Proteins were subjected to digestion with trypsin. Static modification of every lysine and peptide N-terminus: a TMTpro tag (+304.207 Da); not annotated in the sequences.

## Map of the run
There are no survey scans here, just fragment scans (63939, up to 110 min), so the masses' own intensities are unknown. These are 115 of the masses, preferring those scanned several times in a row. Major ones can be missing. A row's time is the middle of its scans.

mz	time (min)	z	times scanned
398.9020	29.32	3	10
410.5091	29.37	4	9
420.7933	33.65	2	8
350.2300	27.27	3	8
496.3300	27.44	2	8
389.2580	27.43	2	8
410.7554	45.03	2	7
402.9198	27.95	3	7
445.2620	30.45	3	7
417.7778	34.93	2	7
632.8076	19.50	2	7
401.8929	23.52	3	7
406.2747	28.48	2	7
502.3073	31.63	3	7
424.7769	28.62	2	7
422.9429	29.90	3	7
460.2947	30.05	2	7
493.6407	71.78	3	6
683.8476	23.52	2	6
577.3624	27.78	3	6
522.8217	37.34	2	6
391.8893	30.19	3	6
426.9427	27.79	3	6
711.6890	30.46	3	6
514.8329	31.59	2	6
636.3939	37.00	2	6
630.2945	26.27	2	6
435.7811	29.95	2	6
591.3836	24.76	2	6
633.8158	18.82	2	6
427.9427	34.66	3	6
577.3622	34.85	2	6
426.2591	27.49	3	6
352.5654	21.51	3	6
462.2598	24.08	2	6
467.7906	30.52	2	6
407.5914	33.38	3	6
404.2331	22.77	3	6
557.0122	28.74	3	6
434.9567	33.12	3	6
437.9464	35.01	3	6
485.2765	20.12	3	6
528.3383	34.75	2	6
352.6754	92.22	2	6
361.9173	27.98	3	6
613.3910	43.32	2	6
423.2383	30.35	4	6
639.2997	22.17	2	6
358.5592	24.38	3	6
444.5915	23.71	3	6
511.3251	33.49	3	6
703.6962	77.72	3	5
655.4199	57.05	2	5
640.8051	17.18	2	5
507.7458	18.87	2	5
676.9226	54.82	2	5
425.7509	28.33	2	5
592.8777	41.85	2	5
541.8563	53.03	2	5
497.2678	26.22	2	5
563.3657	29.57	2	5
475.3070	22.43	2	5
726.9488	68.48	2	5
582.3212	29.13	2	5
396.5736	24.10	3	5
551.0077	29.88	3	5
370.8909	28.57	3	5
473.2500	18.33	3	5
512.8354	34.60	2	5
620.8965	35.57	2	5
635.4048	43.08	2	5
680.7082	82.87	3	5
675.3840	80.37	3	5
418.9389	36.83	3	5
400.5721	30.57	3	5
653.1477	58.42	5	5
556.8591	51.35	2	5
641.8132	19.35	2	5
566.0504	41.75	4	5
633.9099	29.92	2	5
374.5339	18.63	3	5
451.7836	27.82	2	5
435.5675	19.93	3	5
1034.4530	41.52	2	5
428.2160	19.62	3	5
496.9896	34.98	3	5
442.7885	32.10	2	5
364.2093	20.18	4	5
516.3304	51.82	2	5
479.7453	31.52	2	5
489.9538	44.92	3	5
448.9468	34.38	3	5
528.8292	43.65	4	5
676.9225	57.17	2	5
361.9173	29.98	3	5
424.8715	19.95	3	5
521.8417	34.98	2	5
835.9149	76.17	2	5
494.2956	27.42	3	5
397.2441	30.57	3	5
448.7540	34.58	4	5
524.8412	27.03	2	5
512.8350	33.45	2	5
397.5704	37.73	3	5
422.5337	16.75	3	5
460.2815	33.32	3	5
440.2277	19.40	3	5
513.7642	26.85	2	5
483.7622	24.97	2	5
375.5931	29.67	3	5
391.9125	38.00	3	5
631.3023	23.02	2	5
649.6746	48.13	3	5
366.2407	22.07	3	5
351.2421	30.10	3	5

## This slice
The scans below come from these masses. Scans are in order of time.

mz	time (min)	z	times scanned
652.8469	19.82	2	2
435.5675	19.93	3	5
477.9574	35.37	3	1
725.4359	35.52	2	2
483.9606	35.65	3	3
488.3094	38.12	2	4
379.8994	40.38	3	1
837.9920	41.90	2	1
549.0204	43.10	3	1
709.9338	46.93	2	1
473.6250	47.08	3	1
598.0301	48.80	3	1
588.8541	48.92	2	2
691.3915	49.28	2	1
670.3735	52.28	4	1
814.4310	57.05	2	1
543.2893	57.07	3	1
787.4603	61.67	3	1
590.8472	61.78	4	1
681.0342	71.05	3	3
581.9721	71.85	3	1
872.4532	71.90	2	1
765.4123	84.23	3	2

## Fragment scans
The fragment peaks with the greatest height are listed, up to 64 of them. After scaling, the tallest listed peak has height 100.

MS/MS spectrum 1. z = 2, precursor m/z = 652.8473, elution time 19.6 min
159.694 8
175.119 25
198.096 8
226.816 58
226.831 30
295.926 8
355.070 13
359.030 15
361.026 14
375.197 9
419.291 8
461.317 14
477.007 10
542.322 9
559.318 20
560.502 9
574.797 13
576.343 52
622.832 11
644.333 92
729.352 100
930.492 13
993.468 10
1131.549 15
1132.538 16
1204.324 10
Assignments:
175.119 y1 +R
375.197 y3 +AE
729.352 y6 +PQE
461.317 b1 +R
576.343 b2 +D
930.492 b5 +PQE
559.318 b2-17
644.333 precursor-17(2+)
First choice: RDPQEAER
Estimated confidence: fairly confident, 85%
Other candidates: none in contention

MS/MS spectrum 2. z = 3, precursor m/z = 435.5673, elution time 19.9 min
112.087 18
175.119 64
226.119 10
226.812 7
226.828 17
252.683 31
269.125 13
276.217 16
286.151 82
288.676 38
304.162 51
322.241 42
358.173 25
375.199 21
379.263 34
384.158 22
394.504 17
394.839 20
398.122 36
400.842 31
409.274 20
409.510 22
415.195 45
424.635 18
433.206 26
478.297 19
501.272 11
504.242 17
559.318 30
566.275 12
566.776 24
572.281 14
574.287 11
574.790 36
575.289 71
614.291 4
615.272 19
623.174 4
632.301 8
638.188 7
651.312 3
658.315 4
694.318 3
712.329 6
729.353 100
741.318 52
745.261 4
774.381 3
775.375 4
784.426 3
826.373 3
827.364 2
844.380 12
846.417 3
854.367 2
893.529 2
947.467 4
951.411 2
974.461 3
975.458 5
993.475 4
The same neutral mass as scan 1, in a different charge state and at about the same time. Recurring here: scan 1's y1, y3 and y6.
Assignments:
175.119 y1 +R
304.162 y2 +E
375.199 y3 +A
504.242 y4 +E
632.301 y5 +Q
729.353 y6 +P
844.380 y7 +D
288.676 b2(2+) +RD
501.272 b6(2+)
286.151 y2-18
358.173 y3-17
614.291 y5-18
615.272 y5-17
712.329 y6-17
826.373 y7-18
559.318 b2-17
784.426 b4-17
112.087 imm(R-17)
First choice: RDPQEAER
Estimated confidence: confident, 99%
Other candidates: none in contention

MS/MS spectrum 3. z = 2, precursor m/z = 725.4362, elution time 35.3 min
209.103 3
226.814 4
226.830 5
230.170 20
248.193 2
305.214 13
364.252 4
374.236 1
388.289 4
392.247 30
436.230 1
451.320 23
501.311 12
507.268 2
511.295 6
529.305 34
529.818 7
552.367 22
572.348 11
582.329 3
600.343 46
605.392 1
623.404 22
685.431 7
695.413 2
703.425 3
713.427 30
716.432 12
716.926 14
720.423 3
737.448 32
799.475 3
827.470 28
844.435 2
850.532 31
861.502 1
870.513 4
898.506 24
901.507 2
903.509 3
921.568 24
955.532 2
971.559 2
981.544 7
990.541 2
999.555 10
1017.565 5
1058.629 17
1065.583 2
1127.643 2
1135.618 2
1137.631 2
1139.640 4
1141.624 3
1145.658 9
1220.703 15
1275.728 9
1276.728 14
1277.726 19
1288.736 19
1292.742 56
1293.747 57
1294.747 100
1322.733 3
Assignments:
451.320 y1 +K
552.367 y2 +T
623.404 y3 +A
737.448 y4 +N
850.532 y5 +L
921.568 y6 +A
1058.629 y7 +H
529.818 y7(2+)
392.247 b1 +S
529.305 b2 +H
600.343 b3 +A
713.427 b4 +L
827.470 b5 +N
898.506 b6 +A
999.555 b7 +T
605.392 y3-18
720.423 y4-17
511.295 b2-18
582.329 b3-18
695.413 b4-18
981.544 b7-18
364.252 a1
501.311 a2
572.348 a3
685.431 a4
799.475 a5
870.513 a6
971.559 a7
716.432 precursor-18(2+)
716.926 precursor-17(2+)
209.103 int(HA)
436.230 int(HALN)
305.214 intact tag
First choice: SHALNATK
Estimated confidence: confident, 99%
Other candidates: none in contention

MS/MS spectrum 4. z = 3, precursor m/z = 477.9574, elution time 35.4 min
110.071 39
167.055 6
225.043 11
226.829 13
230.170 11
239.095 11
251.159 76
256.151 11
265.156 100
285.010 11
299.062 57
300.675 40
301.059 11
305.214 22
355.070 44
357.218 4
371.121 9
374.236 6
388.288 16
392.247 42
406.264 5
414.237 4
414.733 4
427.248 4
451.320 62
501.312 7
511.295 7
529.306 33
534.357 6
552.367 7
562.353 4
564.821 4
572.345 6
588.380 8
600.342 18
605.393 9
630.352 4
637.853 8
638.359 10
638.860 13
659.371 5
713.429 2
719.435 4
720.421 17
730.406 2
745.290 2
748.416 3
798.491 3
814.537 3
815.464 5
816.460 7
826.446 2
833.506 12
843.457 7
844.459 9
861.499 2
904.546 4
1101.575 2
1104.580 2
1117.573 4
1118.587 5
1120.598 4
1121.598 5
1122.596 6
Against scan 3, this peptide measures about 18.01 Da lighter. Shared peaks include scan 3's b1, b2, b3, b4 and y1. Moved by the same mass: that scan's y2 to 534.357, y3 to 605.393, y4 to 719.435.
Assignments:
451.320 y1 +K
534.357 y2 +T[-18.0106]
605.393 y3 +A
719.435 y4 +N
392.247 b1 +S
529.306 b2 +H
265.156 b2(2+)
600.342 b3 +A
300.675 b3(2+)
713.429 b4 +L
357.218 b4(2+)
414.237 b5(2+) +N
511.295 b2-18
256.151 b2-18(2+)
501.312 a2
572.345 a3
110.071 imm(H)
305.214 intact tag
First choice: SHALNAT[-18.0106]K
Estimated confidence: leaning, 80%
Other candidates: none in contention

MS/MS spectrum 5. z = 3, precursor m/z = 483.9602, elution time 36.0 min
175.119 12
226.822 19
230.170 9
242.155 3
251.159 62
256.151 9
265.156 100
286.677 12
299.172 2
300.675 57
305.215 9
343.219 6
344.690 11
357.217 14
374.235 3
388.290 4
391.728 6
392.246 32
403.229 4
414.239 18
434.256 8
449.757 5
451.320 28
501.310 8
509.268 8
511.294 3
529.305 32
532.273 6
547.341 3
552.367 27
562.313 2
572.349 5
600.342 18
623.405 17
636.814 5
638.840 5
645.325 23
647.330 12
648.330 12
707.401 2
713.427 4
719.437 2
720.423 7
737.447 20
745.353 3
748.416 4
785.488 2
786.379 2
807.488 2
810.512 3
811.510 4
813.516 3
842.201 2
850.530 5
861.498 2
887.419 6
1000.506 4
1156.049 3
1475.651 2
Same neutral mass as scan 3, at another charge. The peaks in common include that scan's b2, b3, b4, y1, y2, y3, y4 and y5.
Assignments:
451.320 y1 +K
552.367 y2 +T
623.405 y3 +A
737.447 y4 +N
850.530 y5 +L
392.246 b1 +S
529.305 b2 +H
265.156 b2(2+)
600.342 b3 +A
300.675 b3(2+)
713.427 b4 +L
357.217 b4(2+)
414.239 b5(2+) +N
449.757 b6(2+) +A
719.437 y4-18
720.423 y4-17
511.294 b2-18
256.151 b2-18(2+)
501.310 a2
572.349 a3
299.172 int(ALN)
305.215 intact tag
First choice: SHALNATK
Estimated confidence: confident, 99%
Other candidates: none in contention

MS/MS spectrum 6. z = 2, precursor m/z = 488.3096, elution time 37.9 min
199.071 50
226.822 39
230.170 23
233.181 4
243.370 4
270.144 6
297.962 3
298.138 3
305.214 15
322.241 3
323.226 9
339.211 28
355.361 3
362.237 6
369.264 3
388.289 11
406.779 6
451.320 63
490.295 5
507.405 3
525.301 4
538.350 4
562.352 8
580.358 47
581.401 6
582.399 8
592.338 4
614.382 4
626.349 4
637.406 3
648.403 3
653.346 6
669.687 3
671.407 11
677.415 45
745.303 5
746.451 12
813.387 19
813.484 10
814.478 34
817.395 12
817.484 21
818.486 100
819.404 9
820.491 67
Assignments: no ion series assigned
First choice: not identified

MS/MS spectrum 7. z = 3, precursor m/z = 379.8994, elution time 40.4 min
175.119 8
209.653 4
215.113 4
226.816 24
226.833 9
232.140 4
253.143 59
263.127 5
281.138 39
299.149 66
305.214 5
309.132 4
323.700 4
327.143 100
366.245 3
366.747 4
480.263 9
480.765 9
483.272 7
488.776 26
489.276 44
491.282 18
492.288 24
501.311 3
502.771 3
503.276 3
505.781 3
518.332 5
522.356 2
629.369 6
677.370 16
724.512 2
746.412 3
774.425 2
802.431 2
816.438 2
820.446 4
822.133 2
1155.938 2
Assignments:
175.119 y1 +R
232.140 y2 +G
492.288 y4 +LF
677.370 y6 +GQ
518.332 b2 +RG
323.700 b3(2+) +Q
215.113 y2-17
501.311 b2-17
629.369 b3-17
305.214 intact tag
First choice: RGQLFGR
Estimated confidence: fairly confident, 85%
Other candidates: none in contention

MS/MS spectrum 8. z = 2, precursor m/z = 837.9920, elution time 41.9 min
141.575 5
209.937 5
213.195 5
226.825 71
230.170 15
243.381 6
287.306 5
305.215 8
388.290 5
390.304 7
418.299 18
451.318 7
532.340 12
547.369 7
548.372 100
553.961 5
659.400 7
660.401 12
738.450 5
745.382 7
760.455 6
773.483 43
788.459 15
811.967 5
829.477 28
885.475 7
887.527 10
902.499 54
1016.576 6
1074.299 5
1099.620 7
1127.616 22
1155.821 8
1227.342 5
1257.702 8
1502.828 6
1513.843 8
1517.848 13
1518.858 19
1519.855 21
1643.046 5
Assignments:
451.318 y1 +K
548.372 y2 +P
773.483 y4 +PQ
887.527 y5 +N
418.299 b1 +L
532.340 b2 +N
660.401 b3 +Q
788.459 b4 +Q
902.499 b5 +N
1127.616 b7 +PQ
659.400 y3-17
885.475 b5-17
390.304 a1
1099.620 a7
829.477 precursor-17(2+)
305.215 intact tag
First choice: LNQQNPQPK
Estimated confidence: confident, 99%
Other candidates: none in contention

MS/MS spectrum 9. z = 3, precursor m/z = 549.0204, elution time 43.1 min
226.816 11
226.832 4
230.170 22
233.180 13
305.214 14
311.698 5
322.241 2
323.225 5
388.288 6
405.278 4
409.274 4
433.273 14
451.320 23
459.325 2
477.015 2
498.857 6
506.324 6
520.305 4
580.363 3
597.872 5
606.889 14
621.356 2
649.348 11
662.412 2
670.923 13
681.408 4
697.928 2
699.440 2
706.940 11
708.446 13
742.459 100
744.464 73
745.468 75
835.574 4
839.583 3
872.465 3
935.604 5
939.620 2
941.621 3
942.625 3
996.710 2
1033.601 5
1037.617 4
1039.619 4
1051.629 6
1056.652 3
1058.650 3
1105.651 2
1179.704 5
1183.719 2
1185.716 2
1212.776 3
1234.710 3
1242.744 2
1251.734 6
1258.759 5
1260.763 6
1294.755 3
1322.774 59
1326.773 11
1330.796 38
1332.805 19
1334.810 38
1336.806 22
Assignments: no ion series assigned
First choice: unknown

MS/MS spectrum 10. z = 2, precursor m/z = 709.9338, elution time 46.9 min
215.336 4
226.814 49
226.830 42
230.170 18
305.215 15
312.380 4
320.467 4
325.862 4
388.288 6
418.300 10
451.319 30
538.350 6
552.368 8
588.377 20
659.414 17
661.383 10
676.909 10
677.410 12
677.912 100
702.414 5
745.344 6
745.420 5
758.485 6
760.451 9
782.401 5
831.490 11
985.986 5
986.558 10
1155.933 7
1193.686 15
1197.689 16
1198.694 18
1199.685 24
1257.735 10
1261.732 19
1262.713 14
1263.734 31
Assignments:
451.319 y1 +K
588.377 y2 +H
659.414 y3 +A
758.485 y4 +V
418.300 b1 +L
661.383 b3 +NE
760.451 b4 +V
831.490 b5 +A
305.215 intact tag
First choice: LNEVAHK
Estimated confidence: confident, 98%
Other candidates: none in contention

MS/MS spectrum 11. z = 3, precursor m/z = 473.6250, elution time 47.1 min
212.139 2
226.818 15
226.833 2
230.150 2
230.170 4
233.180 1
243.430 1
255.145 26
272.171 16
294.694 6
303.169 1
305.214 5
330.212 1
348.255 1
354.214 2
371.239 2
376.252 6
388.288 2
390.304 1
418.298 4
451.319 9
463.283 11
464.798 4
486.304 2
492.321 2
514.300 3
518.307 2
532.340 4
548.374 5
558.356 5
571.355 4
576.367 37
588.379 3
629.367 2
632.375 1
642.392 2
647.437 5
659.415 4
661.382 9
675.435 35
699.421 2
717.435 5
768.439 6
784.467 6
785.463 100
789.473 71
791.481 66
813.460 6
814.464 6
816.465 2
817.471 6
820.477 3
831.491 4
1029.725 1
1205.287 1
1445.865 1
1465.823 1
The same neutral mass as scan 10, in a different charge state and at about the same time. The peaks in common include scan 10's b1, b3, b5, y1, y2 and y3.
Assignments:
451.319 y1 +K
588.379 y2 +H
294.694 y2(2+)
659.415 y3 +A
330.212 y3(2+)
418.298 b1 +L
532.340 b2 +N
661.382 b3 +E
831.491 b5 +VA
571.355 y2-17
642.392 y3-17
814.464 b5-17
390.304 a1
305.214 intact tag
First choice: LNEVAHK
Estimated confidence: fairly confident, 90%
Other candidates: none in contention

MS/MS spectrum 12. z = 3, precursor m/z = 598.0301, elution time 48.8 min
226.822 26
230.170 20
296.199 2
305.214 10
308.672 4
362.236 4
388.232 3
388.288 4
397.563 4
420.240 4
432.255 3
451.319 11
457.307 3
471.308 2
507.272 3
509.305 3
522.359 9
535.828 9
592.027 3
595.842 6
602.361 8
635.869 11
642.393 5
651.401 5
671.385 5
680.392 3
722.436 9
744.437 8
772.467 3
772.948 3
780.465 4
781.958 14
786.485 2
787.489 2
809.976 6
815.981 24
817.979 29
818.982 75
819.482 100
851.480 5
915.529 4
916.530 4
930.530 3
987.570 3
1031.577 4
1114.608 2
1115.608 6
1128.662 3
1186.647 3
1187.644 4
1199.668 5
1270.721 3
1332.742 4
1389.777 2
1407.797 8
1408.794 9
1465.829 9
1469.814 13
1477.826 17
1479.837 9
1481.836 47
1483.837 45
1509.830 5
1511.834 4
Assignments:
451.319 y1 +K
522.359 y2 +A
651.401 y3 +E
722.436 y4 +A
851.480 y5 +E
642.393 y6(2+) +K
362.236 b1 +G
509.305 b2 +F
471.308 b3(2+) +K
535.828 b4(2+) +E
1270.721 b6 +AE
635.869 b6(2+)
671.385 b7(2+) +A
592.027 precursor-18(3+)
305.214 intact tag
First choice: GFKEAEAK
Estimated confidence: fairly confident, 90%
Other candidates: none in contention
Likely also present: DSHGGKPATGTGIGLAVSR [z=4] - y4 432.255, b2 507.272, y6 602.361, y8 772.467, y10 930.530, y11 1031.577, y13 1199.668

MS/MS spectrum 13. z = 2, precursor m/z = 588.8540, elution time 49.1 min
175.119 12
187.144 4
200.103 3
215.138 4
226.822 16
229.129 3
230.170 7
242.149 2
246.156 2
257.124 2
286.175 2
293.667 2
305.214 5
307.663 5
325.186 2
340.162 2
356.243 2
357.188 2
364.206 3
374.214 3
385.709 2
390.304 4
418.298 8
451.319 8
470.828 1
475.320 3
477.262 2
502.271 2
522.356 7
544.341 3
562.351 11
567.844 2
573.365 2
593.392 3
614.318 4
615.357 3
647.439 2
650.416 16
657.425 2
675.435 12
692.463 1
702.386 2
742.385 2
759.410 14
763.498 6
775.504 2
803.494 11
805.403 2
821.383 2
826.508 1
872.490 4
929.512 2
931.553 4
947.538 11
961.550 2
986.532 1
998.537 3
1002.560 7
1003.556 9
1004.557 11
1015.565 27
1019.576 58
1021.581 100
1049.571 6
Assignments:
175.119 y1 +R
246.156 y2 +A
374.214 y3 +Q
502.271 y4 +Q
615.357 y5 +L
702.386 y6 +S
759.410 y7 +G
418.298 b1 +L
475.320 b2 +G
562.351 b3 +S
675.435 b4 +L
803.494 b5 +Q
931.553 b6 +Q
229.129 y2-17
357.188 y3-17
742.385 y7-17
544.341 b3-18
657.425 b4-18
390.304 a1
647.439 a4
775.504 a5
305.214 intact tag
First choice: LGSLQQAR
Estimated confidence: confident, 99%
Other candidates: none in contention

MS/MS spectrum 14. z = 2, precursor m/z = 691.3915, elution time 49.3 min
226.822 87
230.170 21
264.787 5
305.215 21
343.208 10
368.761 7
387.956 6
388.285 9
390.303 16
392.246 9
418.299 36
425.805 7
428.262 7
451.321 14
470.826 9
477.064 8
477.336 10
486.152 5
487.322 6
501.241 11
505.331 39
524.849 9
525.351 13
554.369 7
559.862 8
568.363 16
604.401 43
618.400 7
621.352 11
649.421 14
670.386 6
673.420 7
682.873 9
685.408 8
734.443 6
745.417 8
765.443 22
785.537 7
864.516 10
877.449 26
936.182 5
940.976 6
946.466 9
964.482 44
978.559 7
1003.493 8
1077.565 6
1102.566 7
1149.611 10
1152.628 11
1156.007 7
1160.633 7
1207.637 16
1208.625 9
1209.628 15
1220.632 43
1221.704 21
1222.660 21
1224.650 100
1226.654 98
Assignments:
877.449 y7
964.482 y8 +S
418.299 b1 +I
505.331 b2 +S
765.443 b4 +PY
864.516 b5 +V
978.559 b6 +N
501.241 y4-17
946.466 y8-18
487.322 b2-18
390.303 a1
477.336 a2
682.873 precursor-17(2+)
305.215 intact tag
First choice: ISPYVNQTR
Estimated confidence: leaning, 80%
Other candidates: none in contention

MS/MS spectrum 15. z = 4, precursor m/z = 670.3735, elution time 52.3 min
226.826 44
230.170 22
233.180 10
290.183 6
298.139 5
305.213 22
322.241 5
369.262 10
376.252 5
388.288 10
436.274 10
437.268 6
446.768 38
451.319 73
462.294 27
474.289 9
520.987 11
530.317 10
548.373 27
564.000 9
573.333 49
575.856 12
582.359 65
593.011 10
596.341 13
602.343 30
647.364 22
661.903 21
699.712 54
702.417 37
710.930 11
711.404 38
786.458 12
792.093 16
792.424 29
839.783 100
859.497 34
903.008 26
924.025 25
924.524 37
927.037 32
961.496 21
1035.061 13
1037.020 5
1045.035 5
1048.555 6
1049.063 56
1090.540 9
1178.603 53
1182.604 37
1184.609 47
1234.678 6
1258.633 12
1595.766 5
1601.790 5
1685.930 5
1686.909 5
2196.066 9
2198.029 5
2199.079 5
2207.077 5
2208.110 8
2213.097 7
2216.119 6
Assignments:
451.319 y1 +K
582.359 y2 +M
711.404 y3 +E
961.496 y5 +SY
1090.540 y6 +E
1258.633 y8 +PA
369.262 b1(2+) +K
462.294 b3(2+) +AD
575.856 b5(2+) +NI
436.274 b6(3+) +R
710.930 b7(2+) +N
474.289 b7(3+)
530.317 b9(3+) +PA
859.497 b10(2+) +E
573.333 b10(3+)
903.008 b11(2+) +S
602.343 b11(3+)
1049.063 b13(2+) +YE
699.712 b13(3+)
702.417 b7-17(2+)
786.458 b9-17(2+)
298.139 int(PAE)
305.213 intact tag
First choice: KADNIRNPAESYEMK
Estimated confidence: confident, 99%
Other candidates: none in contention

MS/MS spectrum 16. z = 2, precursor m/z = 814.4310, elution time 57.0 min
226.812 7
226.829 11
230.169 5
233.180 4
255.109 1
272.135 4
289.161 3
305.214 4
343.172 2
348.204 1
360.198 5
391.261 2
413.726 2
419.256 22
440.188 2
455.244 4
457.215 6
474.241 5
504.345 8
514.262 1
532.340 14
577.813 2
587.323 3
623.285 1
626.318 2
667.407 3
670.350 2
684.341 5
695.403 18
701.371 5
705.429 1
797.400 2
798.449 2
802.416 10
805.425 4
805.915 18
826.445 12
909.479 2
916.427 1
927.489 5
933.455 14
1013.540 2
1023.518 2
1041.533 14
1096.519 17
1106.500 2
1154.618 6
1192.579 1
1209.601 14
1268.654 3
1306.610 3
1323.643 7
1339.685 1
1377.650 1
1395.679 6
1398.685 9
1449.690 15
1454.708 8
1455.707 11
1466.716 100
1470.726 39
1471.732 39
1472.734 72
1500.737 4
Assignments:
289.161 y2 +NR
360.198 y3 +A
474.241 y4 +N
587.323 y5 +I
701.371 y6 +N
802.416 y7 +T
933.455 y8 +M
1096.519 y9 +Y
1209.601 y10 +L
419.256 b1 +N
532.340 b2 +L
695.403 b3 +Y
826.445 b4 +M
927.489 b5 +T
1041.533 b6 +N
1154.618 b7 +I
1268.654 b8 +N
1339.685 b9 +A
272.135 y2-17
343.172 y3-17
457.215 y4-17
684.341 y6-17
916.427 y8-17
1192.579 y10-17
909.479 b5-18
1023.518 b6-18
391.261 a1
504.345 a2
667.407 a3
798.449 a4
1013.540 a6
805.425 precursor-18(2+)
805.915 precursor-17(2+)
305.214 intact tag
First choice: NLYMTNINANR
Estimated confidence: confident, 99%
Other candidates: none in contention

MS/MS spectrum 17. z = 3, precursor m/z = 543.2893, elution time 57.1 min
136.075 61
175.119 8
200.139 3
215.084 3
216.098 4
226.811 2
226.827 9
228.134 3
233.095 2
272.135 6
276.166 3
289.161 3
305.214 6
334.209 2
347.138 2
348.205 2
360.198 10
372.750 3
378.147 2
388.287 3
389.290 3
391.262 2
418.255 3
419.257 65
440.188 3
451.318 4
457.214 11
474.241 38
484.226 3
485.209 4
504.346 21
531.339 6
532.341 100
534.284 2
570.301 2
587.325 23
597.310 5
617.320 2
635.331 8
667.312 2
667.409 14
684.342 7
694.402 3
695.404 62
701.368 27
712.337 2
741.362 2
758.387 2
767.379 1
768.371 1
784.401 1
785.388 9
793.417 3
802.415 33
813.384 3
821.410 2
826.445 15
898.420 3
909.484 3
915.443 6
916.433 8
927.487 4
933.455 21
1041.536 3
The same neutral mass as scan 16, at another charge and at about the same time. Shared peaks include scan 16's b6, y2, y3, y4, y5, y6, y7 and y8.
Assignments:
175.119 y1 +R
289.161 y2 +N
360.198 y3 +A
474.241 y4 +N
587.325 y5 +I
701.368 y6 +N
802.415 y7 +T
933.455 y8 +M
419.257 b1 +N
532.341 b2 +L
695.404 b3 +Y
826.445 b4 +M
927.487 b5 +T
1041.536 b6 +N
272.135 y2-17
457.214 y4-17
570.301 y5-17
684.342 y6-17
784.401 y7-18
785.388 y7-17
915.443 y8-18
916.433 y8-17
909.484 b5-18
391.262 a1
504.346 a2
667.409 a3
200.139 int(NI-28)
215.084 int(MT-18)
216.098 int(TN)
228.134 int(NI)
233.095 int(MT)
347.138 int(MTN)
136.075 imm(Y)
305.214 intact tag
First choice: NLYMTNINANR
Estimated confidence: confident, 99%
Other candidates: none in contention

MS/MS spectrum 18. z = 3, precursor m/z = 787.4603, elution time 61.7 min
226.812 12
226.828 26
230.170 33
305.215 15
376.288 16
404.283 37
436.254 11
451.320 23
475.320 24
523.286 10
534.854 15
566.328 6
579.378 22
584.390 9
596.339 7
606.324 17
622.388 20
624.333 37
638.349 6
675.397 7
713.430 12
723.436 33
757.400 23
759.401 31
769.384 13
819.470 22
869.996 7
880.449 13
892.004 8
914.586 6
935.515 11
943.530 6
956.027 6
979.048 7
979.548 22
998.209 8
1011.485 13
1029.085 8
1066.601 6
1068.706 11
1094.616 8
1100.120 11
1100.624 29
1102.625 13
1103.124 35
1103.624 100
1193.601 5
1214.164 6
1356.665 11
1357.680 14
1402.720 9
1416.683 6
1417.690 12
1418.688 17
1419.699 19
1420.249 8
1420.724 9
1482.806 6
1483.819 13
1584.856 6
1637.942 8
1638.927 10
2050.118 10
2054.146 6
Assignments:
451.320 y1 +K
579.378 y3 +GA
1068.706 y5 +GK
534.854 y5(2+)
584.390 y6(2+) +V
713.430 y8(2+) +EE
1637.942 y10 +PD
819.470 y10(2+)
869.996 y11(2+) +T
943.530 y12(2+) +F
979.048 y13(2+) +A
404.283 b1 +V
475.320 b2 +A
622.388 b3 +F
723.436 b4 +T
935.515 b6 +PD
1193.601 b8 +EE
376.288 a1
305.215 intact tag
First choice: VAFTPDEEVGKGAK
Estimated confidence: confident, 99%
Other candidates: none in contention

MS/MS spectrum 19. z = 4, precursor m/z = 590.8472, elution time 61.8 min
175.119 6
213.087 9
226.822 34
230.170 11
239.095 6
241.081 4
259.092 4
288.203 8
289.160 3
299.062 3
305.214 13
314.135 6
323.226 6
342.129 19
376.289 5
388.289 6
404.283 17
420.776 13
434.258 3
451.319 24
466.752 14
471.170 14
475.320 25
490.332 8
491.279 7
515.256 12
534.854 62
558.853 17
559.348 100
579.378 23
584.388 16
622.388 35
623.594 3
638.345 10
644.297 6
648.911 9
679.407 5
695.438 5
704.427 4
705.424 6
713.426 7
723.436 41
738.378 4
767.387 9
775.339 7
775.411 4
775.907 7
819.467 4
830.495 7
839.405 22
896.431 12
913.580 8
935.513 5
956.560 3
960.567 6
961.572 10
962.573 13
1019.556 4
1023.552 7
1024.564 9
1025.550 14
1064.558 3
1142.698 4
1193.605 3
The same neutral mass as scan 18, at another charge and at about the same time. Shared peaks include scan 18's b6, b8, y1, y3, y5(2+), y6(2+), y8(2+) and y10(2+).
Assignments:
451.319 y1 +K
579.378 y3 +GA
534.854 y5(2+) +GK
584.388 y6(2+) +V
648.911 y7(2+) +E
713.426 y8(2+) +E
819.467 y10(2+) +PD
404.283 b1 +V
475.320 b2 +A
622.388 b3 +F
723.436 b4 +T
935.513 b6 +PD
1064.558 b7 +E
1193.605 b8 +E
704.427 y8-18(2+)
705.424 b4-18
376.289 a1
695.438 a4
314.135 int(TPD)
342.129 int(PDE)
471.170 int(PDEE)
305.214 intact tag
First choice: VAFTPDEEVGKGAK
Estimated confidence: confident, 99%
Other candidates: none in contention
Likely also present: EGFEEVMEPENR [z=3] - y1 175.119, y2 289.160, b2 491.279, y4 515.256, b3 638.345, y5 644.297, b4 767.387, y6 775.339, b5 896.431

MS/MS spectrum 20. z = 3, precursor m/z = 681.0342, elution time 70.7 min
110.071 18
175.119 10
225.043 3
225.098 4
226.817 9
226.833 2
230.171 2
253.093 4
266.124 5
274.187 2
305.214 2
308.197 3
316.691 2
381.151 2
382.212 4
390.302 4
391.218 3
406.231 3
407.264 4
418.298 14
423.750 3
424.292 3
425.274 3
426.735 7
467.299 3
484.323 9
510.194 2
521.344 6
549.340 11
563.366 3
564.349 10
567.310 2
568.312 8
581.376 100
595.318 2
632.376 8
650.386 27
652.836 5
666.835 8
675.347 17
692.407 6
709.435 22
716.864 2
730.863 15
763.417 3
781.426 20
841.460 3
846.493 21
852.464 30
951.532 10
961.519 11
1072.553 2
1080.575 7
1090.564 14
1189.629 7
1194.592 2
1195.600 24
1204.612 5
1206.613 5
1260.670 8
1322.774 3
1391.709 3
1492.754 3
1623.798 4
Assignments:
175.119 y1 +R
274.187 y2 +V
484.323 y4 +PL
581.376 y5 +P
709.435 y6 +Q
846.493 y7 +H
423.750 y7(2+)
961.519 y8 +D
1090.564 y9 +E
1189.629 y10 +V
595.318 y10(2+)
1260.670 y11 +A
1391.709 y12 +M
1492.754 y13 +T
1623.798 y14 +M
418.298 b1 +I
549.340 b2 +M
650.386 b3 +T
781.426 b4 +M
852.464 b5 +A
951.532 b6 +V
1080.575 b7 +E
1195.600 b8 +D
666.835 b9(2+) +H
730.863 b10(2+) +Q
467.299 y4-17
564.349 y5-17
692.407 y6-17
1072.553 y9-18
632.376 b3-18
763.417 b4-18
390.302 a1
521.344 a2
225.098 int(DH-28)
253.093 int(DH)
266.124 int(HQ)
308.197 int(PPL)
381.151 int(DHQ)
407.264 int(PPLV)
510.194 int(EDHQ)
110.071 imm(H)
305.214 intact tag
First choice: IMTMAVEDHQPPLVR
Estimated confidence: confident, 99%
Other candidates: none in contention

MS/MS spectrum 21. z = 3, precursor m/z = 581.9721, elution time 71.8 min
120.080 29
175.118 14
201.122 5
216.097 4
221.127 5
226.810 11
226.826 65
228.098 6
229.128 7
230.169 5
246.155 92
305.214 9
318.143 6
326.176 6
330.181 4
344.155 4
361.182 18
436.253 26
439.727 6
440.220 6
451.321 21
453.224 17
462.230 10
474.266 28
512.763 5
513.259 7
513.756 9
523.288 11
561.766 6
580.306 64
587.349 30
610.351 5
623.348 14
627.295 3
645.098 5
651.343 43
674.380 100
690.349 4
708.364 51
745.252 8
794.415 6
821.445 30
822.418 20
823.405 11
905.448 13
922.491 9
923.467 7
Assignments:
175.118 y1 +R
246.155 y2 +A
361.182 y3 +D
474.266 y4 +I
587.349 y5 +L
674.380 y6 +S
821.445 y7 +F
922.491 y8 +T
436.253 b1 +M
523.288 b2 +S
580.306 b3 +G
651.343 b4 +A
708.364 b5 +G
229.128 y2-17
344.155 y3-17
690.349 b5-18
905.448 b7-18
623.348 a4
201.122 int(SL)
216.097 int(NT)
120.080 imm(F)
305.214 intact tag
First choice: MSGAGNTFSLIDAR
Estimated confidence: confident, 99%
Other candidates: none in contention

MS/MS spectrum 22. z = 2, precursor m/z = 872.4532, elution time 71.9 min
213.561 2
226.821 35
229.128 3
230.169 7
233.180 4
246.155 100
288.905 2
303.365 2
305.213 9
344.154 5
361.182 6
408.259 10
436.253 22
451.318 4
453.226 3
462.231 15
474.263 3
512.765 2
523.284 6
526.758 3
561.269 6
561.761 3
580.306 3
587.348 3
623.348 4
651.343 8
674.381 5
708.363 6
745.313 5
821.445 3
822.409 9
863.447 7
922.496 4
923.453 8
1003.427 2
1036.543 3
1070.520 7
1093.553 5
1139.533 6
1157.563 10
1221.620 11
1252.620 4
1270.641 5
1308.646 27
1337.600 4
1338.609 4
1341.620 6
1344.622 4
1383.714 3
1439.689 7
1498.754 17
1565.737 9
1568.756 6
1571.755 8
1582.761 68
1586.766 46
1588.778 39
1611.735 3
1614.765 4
The same neutral mass as scan 21, in a different charge state and at about the same time. Shared peaks include that scan's b5, y2, y3, y4, y5, y6, y7 and y8.
Assignments:
246.155 y2 +AR
361.182 y3 +D
474.263 y4 +I
587.348 y5 +L
674.381 y6 +S
821.445 y7 +F
922.496 y8 +T
1036.543 y9 +N
1093.553 y10 +G
1221.620 y12 +GA
1308.646 y13 +S
436.253 b1 +M
523.284 b2 +S
580.306 b3 +G
651.343 b4 +A
708.363 b5 +G
822.409 b6 +N
923.453 b7 +T
1070.520 b8 +F
1157.563 b9 +S
1270.641 b10 +L
1383.714 b11 +I
1498.754 b12 +D
229.128 y2-17
344.154 y3-17
1139.533 b9-18
1252.620 b10-18
408.259 a1
623.348 a4
863.447 precursor-18(2+)
305.213 intact tag
First choice: MSGAGNTFSLIDAR
Estimated confidence: confident, 99%
Other candidates: none in contention

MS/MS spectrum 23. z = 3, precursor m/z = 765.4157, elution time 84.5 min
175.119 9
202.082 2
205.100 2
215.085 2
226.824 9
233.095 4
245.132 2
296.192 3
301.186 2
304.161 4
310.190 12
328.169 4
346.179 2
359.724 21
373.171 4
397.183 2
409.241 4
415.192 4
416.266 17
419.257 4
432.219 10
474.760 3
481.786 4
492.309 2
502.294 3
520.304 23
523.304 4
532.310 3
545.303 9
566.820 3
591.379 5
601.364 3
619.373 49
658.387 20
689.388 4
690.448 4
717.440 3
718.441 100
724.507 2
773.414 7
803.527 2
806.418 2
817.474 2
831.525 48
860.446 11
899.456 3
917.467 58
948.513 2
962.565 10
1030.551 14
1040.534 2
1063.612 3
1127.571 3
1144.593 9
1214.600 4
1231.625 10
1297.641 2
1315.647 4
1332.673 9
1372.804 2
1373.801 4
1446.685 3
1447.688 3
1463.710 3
Assignments:
175.119 y1 +R
304.161 y2 +E
432.219 y3 +Q
545.303 y4 +I
658.387 y5 +L
773.414 y6 +D
860.446 y7 +S
917.467 y8 +G
1030.551 y9 +L
1144.593 y10 +N
1231.625 y11 +S
1332.673 y12 +T
1463.710 y13 +M
419.257 b1 +N
520.304 b2 +T
619.373 b3 +V
718.441 b4 +V
831.525 b5 +I
962.565 b6 +M
1063.612 b7 +T
415.192 y3-17
899.456 y8-18
1127.571 y10-17
1214.600 y11-17
1315.647 y12-17
1446.685 y13-17
502.294 b2-18
601.364 b3-18
492.309 a2
591.379 a3
690.448 a4
803.527 a5
202.082 int(SN)
205.100 int(MT-28)
215.085 int(MT-18)
233.095 int(MT)
245.132 int(IM)
328.169 int(IMT-18)
346.179 int(IMT)
373.171 int(LGSD)
1447.688 y13-17+i
First choice: NTVVIMTSNLGSDLIQER
Estimated confidence: confident, 99%
Other candidates: none in contention

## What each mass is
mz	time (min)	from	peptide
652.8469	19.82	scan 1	RDPQEAER
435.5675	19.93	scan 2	RDPQEAER
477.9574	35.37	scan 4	SHALNAT[-18.0106]K (uncertain)
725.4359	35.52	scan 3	SHALNATK
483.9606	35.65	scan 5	SHALNATK
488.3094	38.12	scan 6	no label
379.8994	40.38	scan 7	RGQLFGR
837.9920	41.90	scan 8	LNQQNPQPK
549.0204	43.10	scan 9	no label
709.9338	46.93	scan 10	LNEVAHK
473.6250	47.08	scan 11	LNEVAHK
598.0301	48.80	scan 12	GFKEAEAK
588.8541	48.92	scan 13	LGSLQQAR
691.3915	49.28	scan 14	ISPYVNQTR (uncertain)
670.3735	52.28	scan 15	KADNIRNPAESYEMK
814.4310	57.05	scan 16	NLYMTNINANR
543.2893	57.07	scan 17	NLYMTNINANR
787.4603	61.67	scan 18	VAFTPDEEVGKGAK
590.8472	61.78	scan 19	VAFTPDEEVGKGAK
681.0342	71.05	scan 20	IMTMAVEDHQPPLVR
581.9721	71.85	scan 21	MSGAGNTFSLIDAR
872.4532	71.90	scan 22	MSGAGNTFSLIDAR
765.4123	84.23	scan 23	NTVVIMTSNLGSDLIQER